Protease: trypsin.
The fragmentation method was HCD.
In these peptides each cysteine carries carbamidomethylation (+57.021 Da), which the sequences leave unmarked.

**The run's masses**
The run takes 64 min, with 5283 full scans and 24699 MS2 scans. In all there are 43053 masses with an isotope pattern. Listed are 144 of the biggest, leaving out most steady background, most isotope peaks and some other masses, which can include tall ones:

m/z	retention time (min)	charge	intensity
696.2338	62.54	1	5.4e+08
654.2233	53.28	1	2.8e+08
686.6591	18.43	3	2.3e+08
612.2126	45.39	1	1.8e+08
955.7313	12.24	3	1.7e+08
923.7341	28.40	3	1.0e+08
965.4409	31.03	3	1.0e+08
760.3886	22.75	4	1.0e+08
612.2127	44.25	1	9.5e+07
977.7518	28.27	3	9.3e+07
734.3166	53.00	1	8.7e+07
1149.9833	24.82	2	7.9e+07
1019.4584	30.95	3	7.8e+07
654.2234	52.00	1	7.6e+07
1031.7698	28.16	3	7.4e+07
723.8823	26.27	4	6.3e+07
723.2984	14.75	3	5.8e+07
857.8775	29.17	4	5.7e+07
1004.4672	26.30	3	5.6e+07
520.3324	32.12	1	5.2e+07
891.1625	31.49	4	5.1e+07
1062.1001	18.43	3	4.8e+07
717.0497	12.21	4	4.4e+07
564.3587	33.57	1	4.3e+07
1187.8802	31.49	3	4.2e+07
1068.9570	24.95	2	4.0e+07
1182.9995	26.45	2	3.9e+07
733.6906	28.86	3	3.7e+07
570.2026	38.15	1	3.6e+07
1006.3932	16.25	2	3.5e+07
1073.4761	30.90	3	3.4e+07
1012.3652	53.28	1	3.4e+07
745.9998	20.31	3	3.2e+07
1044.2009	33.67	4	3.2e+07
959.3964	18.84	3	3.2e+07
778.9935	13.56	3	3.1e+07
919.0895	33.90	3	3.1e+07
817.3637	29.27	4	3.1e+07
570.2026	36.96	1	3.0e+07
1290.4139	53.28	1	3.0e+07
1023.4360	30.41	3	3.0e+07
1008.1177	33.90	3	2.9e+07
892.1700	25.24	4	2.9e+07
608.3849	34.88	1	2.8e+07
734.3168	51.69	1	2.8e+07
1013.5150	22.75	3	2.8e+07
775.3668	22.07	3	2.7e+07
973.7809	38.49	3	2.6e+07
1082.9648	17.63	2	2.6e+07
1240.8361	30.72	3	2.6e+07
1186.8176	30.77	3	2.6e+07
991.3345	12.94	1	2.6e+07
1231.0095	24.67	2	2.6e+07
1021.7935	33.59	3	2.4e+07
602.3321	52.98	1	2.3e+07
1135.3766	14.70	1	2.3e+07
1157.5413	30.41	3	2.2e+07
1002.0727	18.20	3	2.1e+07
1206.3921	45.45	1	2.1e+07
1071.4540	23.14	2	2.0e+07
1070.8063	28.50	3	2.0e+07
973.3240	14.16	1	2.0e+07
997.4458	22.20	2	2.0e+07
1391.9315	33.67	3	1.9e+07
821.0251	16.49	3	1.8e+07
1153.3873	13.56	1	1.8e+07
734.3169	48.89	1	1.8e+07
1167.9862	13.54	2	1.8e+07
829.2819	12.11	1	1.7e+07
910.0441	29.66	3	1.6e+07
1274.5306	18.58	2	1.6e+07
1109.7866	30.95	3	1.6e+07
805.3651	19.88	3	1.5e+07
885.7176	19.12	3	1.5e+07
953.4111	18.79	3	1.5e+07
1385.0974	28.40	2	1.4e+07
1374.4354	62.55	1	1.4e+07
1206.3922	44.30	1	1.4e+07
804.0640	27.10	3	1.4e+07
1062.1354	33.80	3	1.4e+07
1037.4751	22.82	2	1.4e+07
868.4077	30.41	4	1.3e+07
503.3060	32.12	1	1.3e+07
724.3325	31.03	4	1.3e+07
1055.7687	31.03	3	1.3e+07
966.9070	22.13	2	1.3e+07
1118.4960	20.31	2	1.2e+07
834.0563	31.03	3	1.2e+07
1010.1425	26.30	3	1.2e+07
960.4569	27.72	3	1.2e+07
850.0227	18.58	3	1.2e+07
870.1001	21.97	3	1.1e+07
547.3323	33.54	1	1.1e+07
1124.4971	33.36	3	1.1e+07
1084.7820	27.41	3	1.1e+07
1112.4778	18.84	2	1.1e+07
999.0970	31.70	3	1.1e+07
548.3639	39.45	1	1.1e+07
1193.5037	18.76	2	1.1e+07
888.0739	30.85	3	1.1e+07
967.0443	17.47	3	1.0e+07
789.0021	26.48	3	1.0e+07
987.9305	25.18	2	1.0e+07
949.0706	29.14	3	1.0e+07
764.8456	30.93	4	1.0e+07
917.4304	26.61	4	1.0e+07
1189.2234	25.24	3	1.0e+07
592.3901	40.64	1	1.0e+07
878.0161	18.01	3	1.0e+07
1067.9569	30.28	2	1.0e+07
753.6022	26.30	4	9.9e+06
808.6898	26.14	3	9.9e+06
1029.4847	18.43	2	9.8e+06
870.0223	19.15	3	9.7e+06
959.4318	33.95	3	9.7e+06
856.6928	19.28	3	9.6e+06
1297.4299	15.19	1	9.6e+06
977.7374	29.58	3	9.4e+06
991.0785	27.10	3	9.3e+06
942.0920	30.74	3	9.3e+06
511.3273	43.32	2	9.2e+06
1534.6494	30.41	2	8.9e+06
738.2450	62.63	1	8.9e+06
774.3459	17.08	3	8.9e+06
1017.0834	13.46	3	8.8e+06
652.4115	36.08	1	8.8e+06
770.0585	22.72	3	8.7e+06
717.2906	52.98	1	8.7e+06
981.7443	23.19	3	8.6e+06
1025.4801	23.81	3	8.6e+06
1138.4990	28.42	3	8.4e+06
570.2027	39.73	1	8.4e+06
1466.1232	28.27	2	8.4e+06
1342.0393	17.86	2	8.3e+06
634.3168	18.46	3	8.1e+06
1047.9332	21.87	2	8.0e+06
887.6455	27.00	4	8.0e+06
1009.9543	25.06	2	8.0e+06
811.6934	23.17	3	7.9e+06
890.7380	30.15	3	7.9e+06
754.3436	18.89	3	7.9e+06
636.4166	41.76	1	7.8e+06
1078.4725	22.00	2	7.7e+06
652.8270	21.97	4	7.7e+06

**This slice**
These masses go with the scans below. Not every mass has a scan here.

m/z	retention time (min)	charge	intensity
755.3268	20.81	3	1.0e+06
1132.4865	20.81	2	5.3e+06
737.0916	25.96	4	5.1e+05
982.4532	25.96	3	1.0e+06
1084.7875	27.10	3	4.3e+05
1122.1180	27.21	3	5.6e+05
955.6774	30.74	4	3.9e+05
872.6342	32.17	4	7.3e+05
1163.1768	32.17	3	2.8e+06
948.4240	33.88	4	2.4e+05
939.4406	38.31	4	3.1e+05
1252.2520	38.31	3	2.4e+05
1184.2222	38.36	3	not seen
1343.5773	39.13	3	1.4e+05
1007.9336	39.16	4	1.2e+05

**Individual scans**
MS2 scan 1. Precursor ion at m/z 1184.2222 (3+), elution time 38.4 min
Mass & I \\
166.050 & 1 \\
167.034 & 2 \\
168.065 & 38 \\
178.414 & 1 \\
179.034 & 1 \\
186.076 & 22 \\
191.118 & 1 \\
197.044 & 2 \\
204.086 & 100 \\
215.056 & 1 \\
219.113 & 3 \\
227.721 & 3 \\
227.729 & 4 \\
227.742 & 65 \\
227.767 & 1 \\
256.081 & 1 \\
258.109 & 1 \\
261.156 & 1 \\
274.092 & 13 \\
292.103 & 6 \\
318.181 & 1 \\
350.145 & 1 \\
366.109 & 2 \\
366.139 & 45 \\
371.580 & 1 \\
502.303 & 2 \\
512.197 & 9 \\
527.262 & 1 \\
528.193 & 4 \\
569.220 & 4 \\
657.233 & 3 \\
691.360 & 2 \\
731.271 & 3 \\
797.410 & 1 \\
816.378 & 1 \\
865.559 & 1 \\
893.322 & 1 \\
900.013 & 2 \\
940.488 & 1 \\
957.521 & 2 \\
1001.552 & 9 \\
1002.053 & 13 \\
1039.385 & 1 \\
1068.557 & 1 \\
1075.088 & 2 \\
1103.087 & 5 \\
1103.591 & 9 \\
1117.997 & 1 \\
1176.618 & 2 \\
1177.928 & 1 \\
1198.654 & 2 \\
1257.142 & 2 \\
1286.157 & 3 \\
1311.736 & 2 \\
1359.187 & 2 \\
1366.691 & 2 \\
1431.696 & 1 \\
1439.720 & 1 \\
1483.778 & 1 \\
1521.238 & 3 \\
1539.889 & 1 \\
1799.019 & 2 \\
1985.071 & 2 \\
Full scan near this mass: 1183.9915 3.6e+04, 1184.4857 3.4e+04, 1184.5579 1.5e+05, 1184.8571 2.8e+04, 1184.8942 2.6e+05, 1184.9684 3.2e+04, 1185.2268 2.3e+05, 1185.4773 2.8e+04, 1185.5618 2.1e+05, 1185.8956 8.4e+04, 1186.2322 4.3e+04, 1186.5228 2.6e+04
Peak annotations: 261.156 (y(2)+); 219.113 (b(2)+); 318.181 (b(3)+); 502.303 (b(5)+); 957.521 (b(9)+); 1198.654 (b(11)+); 1311.736 (b(12)+); 940.488 (b(9)-NH3+); 1068.557 (b(10)-NH3+); 191.118 (a(2)+); 168.065 (HexNAc-2H2O oxonium); 186.076 (HexNAc-H2O oxonium); 204.086 (HexNAc oxonium); 274.092 (NeuAc-H2O oxonium); 292.103 (NeuAc oxonium); 366.139 (HexHexNAc oxonium); 528.193 (Hex2HexNAc oxonium); 657.233 (HexHexNAcNeuAc oxonium); 900.013 (Y0++); 1001.552 (Y1++); 1103.087 (Y2++); 1799.019 (Y0+); 1002.053 (Y1++ isotope); 1103.591 (Y2++ isotope)
Ranking:
- FAVLANNNLQILNINK plus an N-glycan near 1752 Da; its composition is open, high

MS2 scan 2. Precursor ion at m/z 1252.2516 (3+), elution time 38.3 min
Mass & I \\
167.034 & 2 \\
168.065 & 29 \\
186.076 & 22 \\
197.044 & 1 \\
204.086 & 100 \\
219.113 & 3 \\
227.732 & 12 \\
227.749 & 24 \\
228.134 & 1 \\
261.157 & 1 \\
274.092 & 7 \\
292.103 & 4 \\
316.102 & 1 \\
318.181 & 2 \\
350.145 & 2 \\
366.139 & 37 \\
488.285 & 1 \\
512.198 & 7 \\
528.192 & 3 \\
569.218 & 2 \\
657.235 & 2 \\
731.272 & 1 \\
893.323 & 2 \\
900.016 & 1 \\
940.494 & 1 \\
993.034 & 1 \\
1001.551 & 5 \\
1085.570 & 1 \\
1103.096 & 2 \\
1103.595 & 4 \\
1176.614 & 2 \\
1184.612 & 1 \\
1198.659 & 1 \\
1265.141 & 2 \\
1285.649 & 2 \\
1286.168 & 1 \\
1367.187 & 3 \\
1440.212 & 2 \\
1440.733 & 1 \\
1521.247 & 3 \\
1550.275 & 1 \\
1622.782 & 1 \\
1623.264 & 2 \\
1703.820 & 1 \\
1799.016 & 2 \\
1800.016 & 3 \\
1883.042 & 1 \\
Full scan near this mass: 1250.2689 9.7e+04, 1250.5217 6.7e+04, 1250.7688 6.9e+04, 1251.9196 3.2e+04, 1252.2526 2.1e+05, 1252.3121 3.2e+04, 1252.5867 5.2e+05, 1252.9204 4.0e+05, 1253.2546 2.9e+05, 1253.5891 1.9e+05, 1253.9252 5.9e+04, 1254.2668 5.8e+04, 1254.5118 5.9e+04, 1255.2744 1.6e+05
Peak annotations: 261.157 (y(2)+); 488.285 (y(4)+); 219.113 (b(2)+); 318.181 (b(3)+); 1085.570 (b(10)+); 1198.659 (b(11)+); 940.494 (b(9)-NH3+); 168.065 (HexNAc-2H2O oxonium); 186.076 (HexNAc-H2O oxonium); 204.086 (HexNAc oxonium); 366.139 (HexHexNAc oxonium); 512.198 (HexHexNAcFuc oxonium); 528.192 (Hex2HexNAc oxonium); 900.016 (Y0++); 1001.551 (Y1++); 1103.096 (Y2++); 1265.141 (Y4++); 1799.016 (Y0+); 228.134 (internal-NL); 1103.595 (Y2++ isotope); 1800.016 (Y0+ isotope)
Ranking:
- FAVLANNNLQILNINK carrying about 1956 Da of N-glycan of unsettled composition, high

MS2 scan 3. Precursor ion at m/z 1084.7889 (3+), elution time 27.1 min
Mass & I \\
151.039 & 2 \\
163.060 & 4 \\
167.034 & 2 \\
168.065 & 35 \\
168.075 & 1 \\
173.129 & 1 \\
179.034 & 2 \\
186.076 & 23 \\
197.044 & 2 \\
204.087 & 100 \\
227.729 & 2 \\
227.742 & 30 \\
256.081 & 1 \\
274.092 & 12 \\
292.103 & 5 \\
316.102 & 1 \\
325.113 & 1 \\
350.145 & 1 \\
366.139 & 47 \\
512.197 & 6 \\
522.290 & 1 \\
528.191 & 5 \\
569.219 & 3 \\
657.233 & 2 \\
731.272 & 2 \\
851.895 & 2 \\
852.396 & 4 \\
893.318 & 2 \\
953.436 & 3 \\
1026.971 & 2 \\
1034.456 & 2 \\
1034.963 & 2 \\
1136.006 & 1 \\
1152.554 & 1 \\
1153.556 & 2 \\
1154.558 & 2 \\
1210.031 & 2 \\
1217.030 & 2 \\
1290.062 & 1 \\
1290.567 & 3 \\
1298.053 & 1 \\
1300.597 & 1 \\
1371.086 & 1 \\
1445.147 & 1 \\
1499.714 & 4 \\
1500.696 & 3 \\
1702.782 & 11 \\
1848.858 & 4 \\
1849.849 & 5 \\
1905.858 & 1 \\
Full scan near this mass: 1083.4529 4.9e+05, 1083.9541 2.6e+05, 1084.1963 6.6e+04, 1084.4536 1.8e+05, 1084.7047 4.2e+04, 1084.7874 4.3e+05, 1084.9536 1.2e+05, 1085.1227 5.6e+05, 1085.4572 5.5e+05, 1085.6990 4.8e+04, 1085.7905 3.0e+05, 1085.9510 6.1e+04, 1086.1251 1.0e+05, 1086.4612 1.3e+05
Peak annotations: none made
Ranking: not identified

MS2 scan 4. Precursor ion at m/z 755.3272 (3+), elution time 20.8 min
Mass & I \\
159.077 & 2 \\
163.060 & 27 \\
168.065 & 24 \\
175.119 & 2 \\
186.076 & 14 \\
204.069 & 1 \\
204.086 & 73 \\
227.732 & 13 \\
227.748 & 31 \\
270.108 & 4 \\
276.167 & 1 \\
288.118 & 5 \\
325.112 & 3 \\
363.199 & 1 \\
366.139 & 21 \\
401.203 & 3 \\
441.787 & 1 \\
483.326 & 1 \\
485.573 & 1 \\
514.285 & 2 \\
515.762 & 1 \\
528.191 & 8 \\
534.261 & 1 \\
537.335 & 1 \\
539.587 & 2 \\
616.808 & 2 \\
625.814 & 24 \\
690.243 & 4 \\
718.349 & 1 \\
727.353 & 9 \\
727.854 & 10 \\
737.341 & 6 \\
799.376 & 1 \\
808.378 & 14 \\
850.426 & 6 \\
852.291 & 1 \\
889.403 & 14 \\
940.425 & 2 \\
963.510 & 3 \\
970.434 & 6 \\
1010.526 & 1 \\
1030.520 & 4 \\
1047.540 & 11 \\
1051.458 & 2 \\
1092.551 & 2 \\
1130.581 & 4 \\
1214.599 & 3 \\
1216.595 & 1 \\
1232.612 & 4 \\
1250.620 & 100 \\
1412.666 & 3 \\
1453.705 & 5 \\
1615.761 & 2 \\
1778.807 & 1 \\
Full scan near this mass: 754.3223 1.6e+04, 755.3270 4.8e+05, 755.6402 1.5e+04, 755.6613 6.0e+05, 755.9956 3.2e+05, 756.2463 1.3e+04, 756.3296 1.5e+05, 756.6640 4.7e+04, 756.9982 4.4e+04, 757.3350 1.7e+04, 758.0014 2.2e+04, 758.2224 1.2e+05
Peak annotations: 175.119 (y(1)+); 276.167 (y(2)+); 363.199 (y(3)+); 534.261 (y(5)+); 159.077 (b(2)+); 288.118 (b(3)+); 401.203 (b(4)+); 514.285 (b(5)+); 270.108 (b(3)-H2O+); 168.065 (HexNAc-2H2O oxonium); 186.076 (HexNAc-H2O oxonium); 204.086 (HexNAc oxonium); 366.139 (HexHexNAc oxonium); 528.191 (Hex2HexNAc oxonium); 625.814 (Y1++); 727.353 (Y2++); 808.378 (Y3++); 889.403 (Y4++); 970.434 (Y5++); 1047.540 (Y0+); 1250.620 (Y1+); 1453.705 (Y2+); 1615.761 (Y3+); 727.854 (Y2++ isotope)
Ranking:
- GTEILGN(HexNAc2Hex5)STR, high

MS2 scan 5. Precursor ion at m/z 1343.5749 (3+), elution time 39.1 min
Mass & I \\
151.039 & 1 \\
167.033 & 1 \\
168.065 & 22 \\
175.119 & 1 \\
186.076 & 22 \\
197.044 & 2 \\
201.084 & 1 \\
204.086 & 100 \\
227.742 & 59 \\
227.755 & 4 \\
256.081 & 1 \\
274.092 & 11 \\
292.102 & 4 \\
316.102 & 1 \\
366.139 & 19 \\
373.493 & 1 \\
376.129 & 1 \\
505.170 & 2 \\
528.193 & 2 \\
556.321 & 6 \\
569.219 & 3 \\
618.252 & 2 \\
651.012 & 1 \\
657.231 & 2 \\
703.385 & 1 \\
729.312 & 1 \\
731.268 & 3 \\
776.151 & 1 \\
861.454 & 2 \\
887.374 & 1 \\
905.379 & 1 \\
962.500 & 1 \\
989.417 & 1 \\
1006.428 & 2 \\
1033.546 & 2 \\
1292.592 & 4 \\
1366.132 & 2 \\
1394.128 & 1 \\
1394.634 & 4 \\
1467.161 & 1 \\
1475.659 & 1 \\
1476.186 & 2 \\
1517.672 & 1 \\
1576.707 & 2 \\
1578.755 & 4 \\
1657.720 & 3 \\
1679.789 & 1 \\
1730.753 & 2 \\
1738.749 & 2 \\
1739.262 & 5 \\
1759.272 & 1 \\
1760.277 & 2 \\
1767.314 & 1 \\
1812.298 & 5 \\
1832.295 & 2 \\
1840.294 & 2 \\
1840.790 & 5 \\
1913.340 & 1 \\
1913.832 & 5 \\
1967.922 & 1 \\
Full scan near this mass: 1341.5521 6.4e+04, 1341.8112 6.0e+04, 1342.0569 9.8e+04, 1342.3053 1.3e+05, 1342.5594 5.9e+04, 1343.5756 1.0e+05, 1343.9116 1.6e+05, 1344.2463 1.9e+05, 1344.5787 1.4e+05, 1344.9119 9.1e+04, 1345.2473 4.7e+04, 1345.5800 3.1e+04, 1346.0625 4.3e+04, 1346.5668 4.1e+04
Peak annotations: 175.119 (y(1)+); 556.321 (y(5)+); 703.385 (y(6)+); 861.454 (y(8)+); 962.500 (y(9)+); 1033.546 (y(10)+); 376.129 (b(3)+); 505.170 (b(4)+); 618.252 (b(5)+); 905.379 (b(7)+); 1006.428 (b(8)+); 887.374 (b(7)-H2O+); 989.417 (b(8)-NH3+); 168.065 (HexNAc-2H2O oxonium); 186.076 (HexNAc-H2O oxonium); 204.086 (HexNAc oxonium); 366.139 (HexHexNAc oxonium); 528.193 (Hex2HexNAc oxonium); 1292.592 (Y1++); 1394.128 (Y2++); 1467.161 (Y2+Fuc++); 1394.634 (Y2++ isotope)
Ranking:
- NNM(ox)EITWTPMNATSAFGPNLR carrying about 1648 Da of N-glycan of unsettled composition, high

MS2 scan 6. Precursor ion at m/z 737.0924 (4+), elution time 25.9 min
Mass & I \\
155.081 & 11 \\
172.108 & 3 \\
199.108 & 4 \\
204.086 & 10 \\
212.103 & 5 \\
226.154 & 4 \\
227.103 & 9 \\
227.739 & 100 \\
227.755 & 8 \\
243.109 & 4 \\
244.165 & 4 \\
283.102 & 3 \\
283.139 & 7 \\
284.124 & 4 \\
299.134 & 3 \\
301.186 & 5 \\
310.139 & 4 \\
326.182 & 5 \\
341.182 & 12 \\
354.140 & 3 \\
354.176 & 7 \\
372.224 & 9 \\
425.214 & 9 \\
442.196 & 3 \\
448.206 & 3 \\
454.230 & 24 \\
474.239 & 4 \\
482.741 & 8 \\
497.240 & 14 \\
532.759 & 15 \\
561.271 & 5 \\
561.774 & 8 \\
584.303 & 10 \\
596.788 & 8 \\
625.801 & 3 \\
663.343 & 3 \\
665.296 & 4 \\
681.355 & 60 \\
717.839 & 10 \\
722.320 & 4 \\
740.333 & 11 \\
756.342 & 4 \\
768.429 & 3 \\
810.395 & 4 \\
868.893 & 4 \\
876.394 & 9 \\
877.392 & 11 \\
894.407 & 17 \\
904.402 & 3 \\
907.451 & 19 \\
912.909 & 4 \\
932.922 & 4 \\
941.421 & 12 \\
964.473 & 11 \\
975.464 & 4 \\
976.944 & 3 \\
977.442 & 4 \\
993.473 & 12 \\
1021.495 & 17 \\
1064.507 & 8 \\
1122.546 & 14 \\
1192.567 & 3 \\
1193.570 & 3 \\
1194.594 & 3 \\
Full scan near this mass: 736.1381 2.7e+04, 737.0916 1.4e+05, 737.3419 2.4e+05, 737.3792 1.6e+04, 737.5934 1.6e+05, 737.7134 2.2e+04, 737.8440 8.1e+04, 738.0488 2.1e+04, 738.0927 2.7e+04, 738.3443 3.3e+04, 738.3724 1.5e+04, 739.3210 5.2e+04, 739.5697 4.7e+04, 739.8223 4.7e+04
Peak annotations: 244.165 (y(2)+); 301.186 (y(3)+); 372.224 (y(4)+); 584.303 (y(6)+); 681.355 (y(7)+); 341.182 (y(7)++); 810.395 (y(8)+); 907.451 (y(9)+); 454.230 (y(9)++); 964.473 (y(10)+); 482.741 (y(10)++); 1021.495 (y(11)+); 1122.546 (y(12)+); 561.774 (y(12)++); 1193.570 (y(13)+); 756.342 (y(16)++); 877.392 (y(19)++); 912.909 (y(20)++); 941.421 (y(21)++); 976.944 (y(22)++); 155.081 (b(2)+); 212.103 (b(3)+); 283.139 (b(4)+); 354.176 (b(5)+); 425.214 (b(6)+); 740.333 (b(11)+); 894.407 (b(13)+); 993.473 (b(14)+); 1064.507 (b(15)+); 1192.567 (b(17)+); 226.154 (y(2)-H2O+); 663.343 (y(7)-H2O+); 904.402 (y(20)-NH3++); 665.296 (b(10)-H2O+); 722.320 (b(11)-H2O+); 876.394 (b(13)-H2O+); 975.464 (b(14)-H2O+); 326.182 (a(5)+); 199.108 (internal-PE-CO); 227.103 (internal-PE); 243.109 (internal-AGN); 284.124 (internal-GPE); 299.134 (internal-GSGP); 310.139 (internal-PPD); 977.442 (y(22)++ isotope)
Ranking:
- GPGAAAGGGSGPGVAGAGNAGCTATGGPEPPDAGPK, very high

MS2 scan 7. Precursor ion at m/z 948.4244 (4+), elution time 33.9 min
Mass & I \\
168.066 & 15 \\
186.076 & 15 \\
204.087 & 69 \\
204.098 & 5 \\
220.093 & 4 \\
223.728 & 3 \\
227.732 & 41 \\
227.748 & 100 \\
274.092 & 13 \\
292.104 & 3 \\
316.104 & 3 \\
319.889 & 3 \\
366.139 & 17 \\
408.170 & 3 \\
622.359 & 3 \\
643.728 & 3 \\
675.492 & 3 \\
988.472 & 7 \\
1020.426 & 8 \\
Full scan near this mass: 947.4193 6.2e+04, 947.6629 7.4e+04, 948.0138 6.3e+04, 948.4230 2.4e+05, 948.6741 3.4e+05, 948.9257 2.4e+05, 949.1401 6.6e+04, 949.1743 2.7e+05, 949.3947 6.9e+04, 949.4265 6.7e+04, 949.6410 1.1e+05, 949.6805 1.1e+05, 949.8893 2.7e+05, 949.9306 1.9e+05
Peak annotations: 220.093 (y(2)+); 408.170 (y(4)+); 1020.426 (y(10)+); 988.472 (b(10)+)
Ranking:
- SLTGQNTATNPPGLTGVGFSSSSSSSSSSSPSNENATSNS, low

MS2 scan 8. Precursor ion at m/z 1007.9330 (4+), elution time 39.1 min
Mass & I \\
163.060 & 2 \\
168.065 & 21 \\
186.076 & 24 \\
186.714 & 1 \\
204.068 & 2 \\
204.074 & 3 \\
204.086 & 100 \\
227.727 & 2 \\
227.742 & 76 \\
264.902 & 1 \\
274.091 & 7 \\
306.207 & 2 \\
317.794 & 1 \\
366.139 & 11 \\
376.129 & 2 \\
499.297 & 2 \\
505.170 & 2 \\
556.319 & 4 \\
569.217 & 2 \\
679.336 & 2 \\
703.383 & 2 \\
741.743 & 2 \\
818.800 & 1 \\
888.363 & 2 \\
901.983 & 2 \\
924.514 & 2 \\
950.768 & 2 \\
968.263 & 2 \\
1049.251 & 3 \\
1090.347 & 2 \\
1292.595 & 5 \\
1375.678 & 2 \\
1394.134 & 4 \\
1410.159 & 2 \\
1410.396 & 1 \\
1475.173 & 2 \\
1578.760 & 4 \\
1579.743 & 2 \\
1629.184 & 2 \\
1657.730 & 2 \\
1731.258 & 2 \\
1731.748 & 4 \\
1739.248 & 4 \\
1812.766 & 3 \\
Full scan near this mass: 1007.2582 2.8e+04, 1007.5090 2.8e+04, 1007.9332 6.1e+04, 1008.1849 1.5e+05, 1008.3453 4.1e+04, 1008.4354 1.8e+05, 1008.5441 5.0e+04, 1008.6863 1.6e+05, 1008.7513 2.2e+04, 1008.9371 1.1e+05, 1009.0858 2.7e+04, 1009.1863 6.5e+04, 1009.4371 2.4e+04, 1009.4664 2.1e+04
Peak annotations: 499.297 (y(4)+); 556.319 (y(5)+); 703.383 (y(6)+); 1375.678 (y(13)+); 376.129 (b(3)+); 505.170 (b(4)+); 679.336 (y(13)-H2O++); 168.065 (HexNAc-2H2O oxonium); 186.076 (HexNAc-H2O oxonium); 204.086 (HexNAc oxonium); 366.139 (HexHexNAc oxonium); 1292.595 (Y1++); 1394.134 (Y2++)
Ranking:
- NNM(ox)EITWTPMNATSAFGPNLR, glycosylated (about 1648 Da of glycan, composition uncertain), high

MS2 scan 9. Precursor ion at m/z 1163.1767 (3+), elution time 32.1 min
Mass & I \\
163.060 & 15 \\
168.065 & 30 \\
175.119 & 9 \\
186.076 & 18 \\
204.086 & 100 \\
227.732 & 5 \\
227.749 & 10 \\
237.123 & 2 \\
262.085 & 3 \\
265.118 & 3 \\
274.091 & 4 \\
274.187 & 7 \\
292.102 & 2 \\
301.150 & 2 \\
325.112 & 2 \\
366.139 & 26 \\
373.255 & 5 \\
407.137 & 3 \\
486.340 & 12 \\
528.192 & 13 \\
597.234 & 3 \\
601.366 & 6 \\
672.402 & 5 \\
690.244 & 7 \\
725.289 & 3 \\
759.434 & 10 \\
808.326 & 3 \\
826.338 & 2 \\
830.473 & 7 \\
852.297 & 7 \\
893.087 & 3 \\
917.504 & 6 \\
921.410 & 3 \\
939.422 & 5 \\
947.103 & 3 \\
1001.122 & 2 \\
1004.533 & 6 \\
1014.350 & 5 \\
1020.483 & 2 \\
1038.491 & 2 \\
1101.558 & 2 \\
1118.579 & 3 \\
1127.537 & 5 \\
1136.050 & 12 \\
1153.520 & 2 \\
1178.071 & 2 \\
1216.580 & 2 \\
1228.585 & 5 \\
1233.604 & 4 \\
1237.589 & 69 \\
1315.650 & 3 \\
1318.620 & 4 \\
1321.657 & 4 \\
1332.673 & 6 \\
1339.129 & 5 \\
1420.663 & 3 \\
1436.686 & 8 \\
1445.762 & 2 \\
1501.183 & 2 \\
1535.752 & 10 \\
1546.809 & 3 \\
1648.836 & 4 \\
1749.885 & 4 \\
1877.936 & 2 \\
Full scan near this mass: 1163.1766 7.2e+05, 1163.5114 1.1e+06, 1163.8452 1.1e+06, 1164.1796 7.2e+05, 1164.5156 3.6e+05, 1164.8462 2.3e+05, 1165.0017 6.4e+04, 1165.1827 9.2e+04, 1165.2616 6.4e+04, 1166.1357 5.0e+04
Peak annotations: 175.119 (y(1)+); 274.187 (y(2)+); 373.255 (y(3)+); 486.340 (y(4)+); 601.366 (y(5)+); 672.402 (y(6)+); 759.434 (y(7)+); 830.473 (y(8)+); 917.504 (y(9)+); 1004.533 (y(10)+); 1118.579 (y(11)+); 1233.604 (y(12)+); 1332.673 (y(13)+); 1445.762 (y(14)+); 1546.809 (y(15)+); 265.118 (b(2)+); 597.234 (b(5)+); 725.289 (b(6)+); 826.338 (b(7)+); 939.422 (b(8)+); 1038.491 (b(9)+); 1153.520 (b(10)+); 1101.558 (y(11)-NH3+); 1216.580 (y(12)-NH3+); 1315.650 (y(13)-NH3+); 407.137 (b(3)-H2O+); 808.326 (b(7)-H2O+); 921.410 (b(8)-H2O+); 1020.483 (b(9)-H2O+); 237.123 (a(2)+); 168.065 (HexNAc-2H2O oxonium); 186.076 (HexNAc-H2O oxonium); 204.086 (HexNAc oxonium); 366.139 (HexHexNAc oxonium); 528.192 (Hex2HexNAc oxonium); 893.087 (Y2+++); 947.103 (Y3+++); 1001.122 (Y4+++); 1136.050 (Y0++); 1237.589 (Y1++); 1339.129 (Y2++); 1501.183 (Y4++); 262.085 (internal-TC); 301.150 (internal-TAQ)
Ranking:
- YTCTAQTIVDNSSASADLVVR with an N-glycan of about 1216 Da, composition not settled, high

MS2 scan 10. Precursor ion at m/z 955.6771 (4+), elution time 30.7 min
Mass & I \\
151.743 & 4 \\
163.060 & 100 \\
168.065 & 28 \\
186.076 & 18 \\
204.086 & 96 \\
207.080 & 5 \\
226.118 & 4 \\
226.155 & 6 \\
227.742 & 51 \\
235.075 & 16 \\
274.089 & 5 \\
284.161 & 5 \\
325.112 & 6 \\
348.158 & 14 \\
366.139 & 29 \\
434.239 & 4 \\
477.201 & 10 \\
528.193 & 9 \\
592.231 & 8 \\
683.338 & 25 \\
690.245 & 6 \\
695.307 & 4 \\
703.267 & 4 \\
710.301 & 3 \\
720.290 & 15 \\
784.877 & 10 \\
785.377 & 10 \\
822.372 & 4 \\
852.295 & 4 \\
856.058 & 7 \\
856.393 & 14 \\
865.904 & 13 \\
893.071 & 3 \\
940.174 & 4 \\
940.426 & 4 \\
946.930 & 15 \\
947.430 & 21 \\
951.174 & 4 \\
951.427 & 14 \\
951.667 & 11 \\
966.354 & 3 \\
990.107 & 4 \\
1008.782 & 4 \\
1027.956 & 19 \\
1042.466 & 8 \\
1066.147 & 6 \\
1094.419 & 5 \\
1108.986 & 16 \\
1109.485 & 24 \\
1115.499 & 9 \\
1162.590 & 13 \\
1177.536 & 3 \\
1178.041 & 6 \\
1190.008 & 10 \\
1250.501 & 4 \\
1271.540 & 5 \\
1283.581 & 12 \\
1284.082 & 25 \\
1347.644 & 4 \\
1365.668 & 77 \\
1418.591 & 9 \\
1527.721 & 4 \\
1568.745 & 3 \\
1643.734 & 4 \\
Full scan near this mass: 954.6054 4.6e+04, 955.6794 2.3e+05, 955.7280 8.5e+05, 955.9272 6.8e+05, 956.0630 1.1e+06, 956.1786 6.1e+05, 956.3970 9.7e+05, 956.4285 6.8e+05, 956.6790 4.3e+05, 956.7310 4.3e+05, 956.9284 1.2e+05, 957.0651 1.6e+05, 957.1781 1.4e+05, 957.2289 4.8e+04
Peak annotations: 592.231 (y(4)+); 720.290 (y(5)+); 966.354 (y(7)+); 1094.419 (y(8)+); 1250.501 (y(10)+); 1418.591 (y(12)+); 1643.734 (y(14)+); 822.372 (y(14)++); 1177.536 (y(22)++); 1283.581 (y(24)++); 856.058 (y(24)+++); 951.427 (y(27)+++); 1008.782 (y(29)+++); 1042.466 (y(30)+++); 1066.147 (y(31)+++); 235.075 (b(2)+); 348.158 (b(3)+); 477.201 (b(4)+); 695.307 (b(6)+); 703.267 (y(5)-NH3+); 284.161 (b(3)-CH4SO+); 207.080 (a(2)+); 951.174 (parent-H2O++++); 856.393 (y(24)+++ isotope); 1178.041 (y(22)++ isotope); 1284.082 (y(24)++ isotope)
Ranking:
- M(ox)SLEFATGDGTQPN(deam)GGLSHTGTPKPAGVQMDQPCCR, moderate

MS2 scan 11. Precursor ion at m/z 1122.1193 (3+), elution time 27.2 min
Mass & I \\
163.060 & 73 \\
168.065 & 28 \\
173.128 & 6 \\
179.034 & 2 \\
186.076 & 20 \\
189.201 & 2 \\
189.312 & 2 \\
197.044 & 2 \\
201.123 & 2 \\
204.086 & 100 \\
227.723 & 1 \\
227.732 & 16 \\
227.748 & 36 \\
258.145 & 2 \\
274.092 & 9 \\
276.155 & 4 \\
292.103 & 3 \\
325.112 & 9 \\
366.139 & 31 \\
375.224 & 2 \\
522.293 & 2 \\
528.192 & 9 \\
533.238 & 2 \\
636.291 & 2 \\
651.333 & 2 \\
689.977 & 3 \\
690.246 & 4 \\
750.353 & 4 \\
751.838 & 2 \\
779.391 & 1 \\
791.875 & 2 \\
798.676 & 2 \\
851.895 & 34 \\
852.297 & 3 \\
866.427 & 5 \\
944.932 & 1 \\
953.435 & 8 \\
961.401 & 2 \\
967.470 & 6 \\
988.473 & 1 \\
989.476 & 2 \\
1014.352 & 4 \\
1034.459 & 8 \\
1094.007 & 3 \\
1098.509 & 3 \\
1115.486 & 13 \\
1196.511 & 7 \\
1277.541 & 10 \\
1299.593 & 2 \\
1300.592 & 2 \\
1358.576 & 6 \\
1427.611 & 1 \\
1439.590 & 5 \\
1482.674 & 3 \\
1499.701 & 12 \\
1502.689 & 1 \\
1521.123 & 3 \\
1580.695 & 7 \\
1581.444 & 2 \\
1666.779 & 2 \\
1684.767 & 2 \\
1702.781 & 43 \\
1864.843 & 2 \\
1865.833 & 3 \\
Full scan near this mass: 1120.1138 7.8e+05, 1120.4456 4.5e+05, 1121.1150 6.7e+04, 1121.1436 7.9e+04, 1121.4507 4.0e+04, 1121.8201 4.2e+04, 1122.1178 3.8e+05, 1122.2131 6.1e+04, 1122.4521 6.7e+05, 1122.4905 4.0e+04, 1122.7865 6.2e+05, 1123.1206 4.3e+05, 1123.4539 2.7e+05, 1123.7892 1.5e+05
Peak annotations: 276.155 (y(2)+); 375.224 (y(3)+); 522.293 (y(4)+); 651.333 (y(5)+); 779.391 (y(6)+); 866.427 (y(7)+); 967.470 (y(8)+); 1098.509 (y(9)+); 1299.593 (y(11)+); 201.123 (b(2)+); 533.238 (b(5)+); 258.145 (y(2)-H2O+); 961.401 (b(9)-NH3+); 173.128 (a(2)+); 168.065 (HexNAc-2H2O oxonium); 186.076 (HexNAc-H2O oxonium); 204.086 (HexNAc oxonium); 366.139 (HexHexNAc oxonium); 528.192 (Hex2HexNAc oxonium); 689.977 (Y3+++); 750.353 (Y0++); 851.895 (Y1++); 953.435 (Y2++); 1034.459 (Y3++); 1115.486 (Y4++); 1196.511 (Y5++); 1499.701 (Y0+); 1702.781 (Y1+); 1300.592 (y(11)+ isotope)
Ranking:
- SISNMTSQEFVEK with an N-glycan of about 1865 Da, composition not settled, high

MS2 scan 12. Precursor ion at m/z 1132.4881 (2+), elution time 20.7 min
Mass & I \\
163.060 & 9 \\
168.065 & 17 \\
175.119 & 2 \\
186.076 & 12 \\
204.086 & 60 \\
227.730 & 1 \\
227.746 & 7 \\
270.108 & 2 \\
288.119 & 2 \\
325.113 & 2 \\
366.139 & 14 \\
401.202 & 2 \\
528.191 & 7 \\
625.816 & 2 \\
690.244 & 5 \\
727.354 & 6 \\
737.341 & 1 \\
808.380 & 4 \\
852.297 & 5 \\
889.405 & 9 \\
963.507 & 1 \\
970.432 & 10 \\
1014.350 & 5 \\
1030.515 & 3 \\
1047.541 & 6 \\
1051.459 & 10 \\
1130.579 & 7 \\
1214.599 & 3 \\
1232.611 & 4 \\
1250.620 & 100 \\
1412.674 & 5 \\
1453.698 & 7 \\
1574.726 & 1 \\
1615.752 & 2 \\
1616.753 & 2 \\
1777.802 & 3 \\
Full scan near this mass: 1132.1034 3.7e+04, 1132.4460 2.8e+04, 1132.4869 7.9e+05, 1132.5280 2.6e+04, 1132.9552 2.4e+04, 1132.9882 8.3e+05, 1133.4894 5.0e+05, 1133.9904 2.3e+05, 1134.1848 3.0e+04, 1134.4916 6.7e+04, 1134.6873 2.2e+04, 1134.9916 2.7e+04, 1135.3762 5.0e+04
Peak annotations: 175.119 (y(1)+); 288.119 (b(3)+); 401.202 (b(4)+); 270.108 (b(3)-H2O+); 168.065 (HexNAc-2H2O oxonium); 186.076 (HexNAc-H2O oxonium); 204.086 (HexNAc oxonium); 366.139 (HexHexNAc oxonium); 528.191 (Hex2HexNAc oxonium); 625.816 (Y1++); 727.354 (Y2++); 808.380 (Y3++); 889.405 (Y4++); 970.432 (Y5++); 1047.541 (Y0+); 1250.620 (Y1+); 1453.698 (Y2+); 1615.752 (Y3+); 1777.802 (Y4+); 1616.753 (Y3+ isotope)
Ranking:
- GTEILGN(HexNAc2Hex5)STR, high

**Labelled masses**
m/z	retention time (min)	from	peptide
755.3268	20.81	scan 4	GTEILGN(HexNAc2Hex5)STR
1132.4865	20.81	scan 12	GTEILGN(HexNAc2Hex5)STR
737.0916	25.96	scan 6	GPGAAAGGGSGPGVAGAGNAGCTATGGPEPPDAGPK
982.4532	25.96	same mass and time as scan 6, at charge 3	GPGAAAGGGSGPGVAGAGNAGCTATGGPEPPDAGPK
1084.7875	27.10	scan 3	unassigned
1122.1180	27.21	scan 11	SISNMTSQEFVEK carrying about 1865 Da of N-glycan of unsettled composition
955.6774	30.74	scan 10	M(ox)SLEFATGDGTQPN(deam)GGLSHTGTPKPAGVQMDQPCCR (uncertain)
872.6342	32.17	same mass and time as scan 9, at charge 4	YTCTAQTIVDNSSASADLVVR, glycosylated (about 1216 Da of glycan, composition uncertain)
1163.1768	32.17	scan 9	YTCTAQTIVDNSSASADLVVR, glycosylated (about 1216 Da of glycan, composition uncertain)
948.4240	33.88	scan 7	SLTGQNTATNPPGLTGVGFSSSSSSSSSSSPSNENATSNS (uncertain)
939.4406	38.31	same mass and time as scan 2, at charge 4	FAVLANNNLQILNINK, glycosylated (about 1956 Da of glycan, composition uncertain)
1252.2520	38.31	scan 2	FAVLANNNLQILNINK carrying about 1956 Da of N-glycan of unsettled composition
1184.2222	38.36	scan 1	FAVLANNNLQILNINK carrying about 1752 Da of N-glycan of unsettled composition
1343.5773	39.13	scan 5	NNM(ox)EITWTPMNATSAFGPNLR carrying about 1648 Da of N-glycan of unsettled composition
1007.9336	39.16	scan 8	NNM(ox)EITWTPMNATSAFGPNLR, glycosylated (about 1648 Da of glycan, composition uncertain)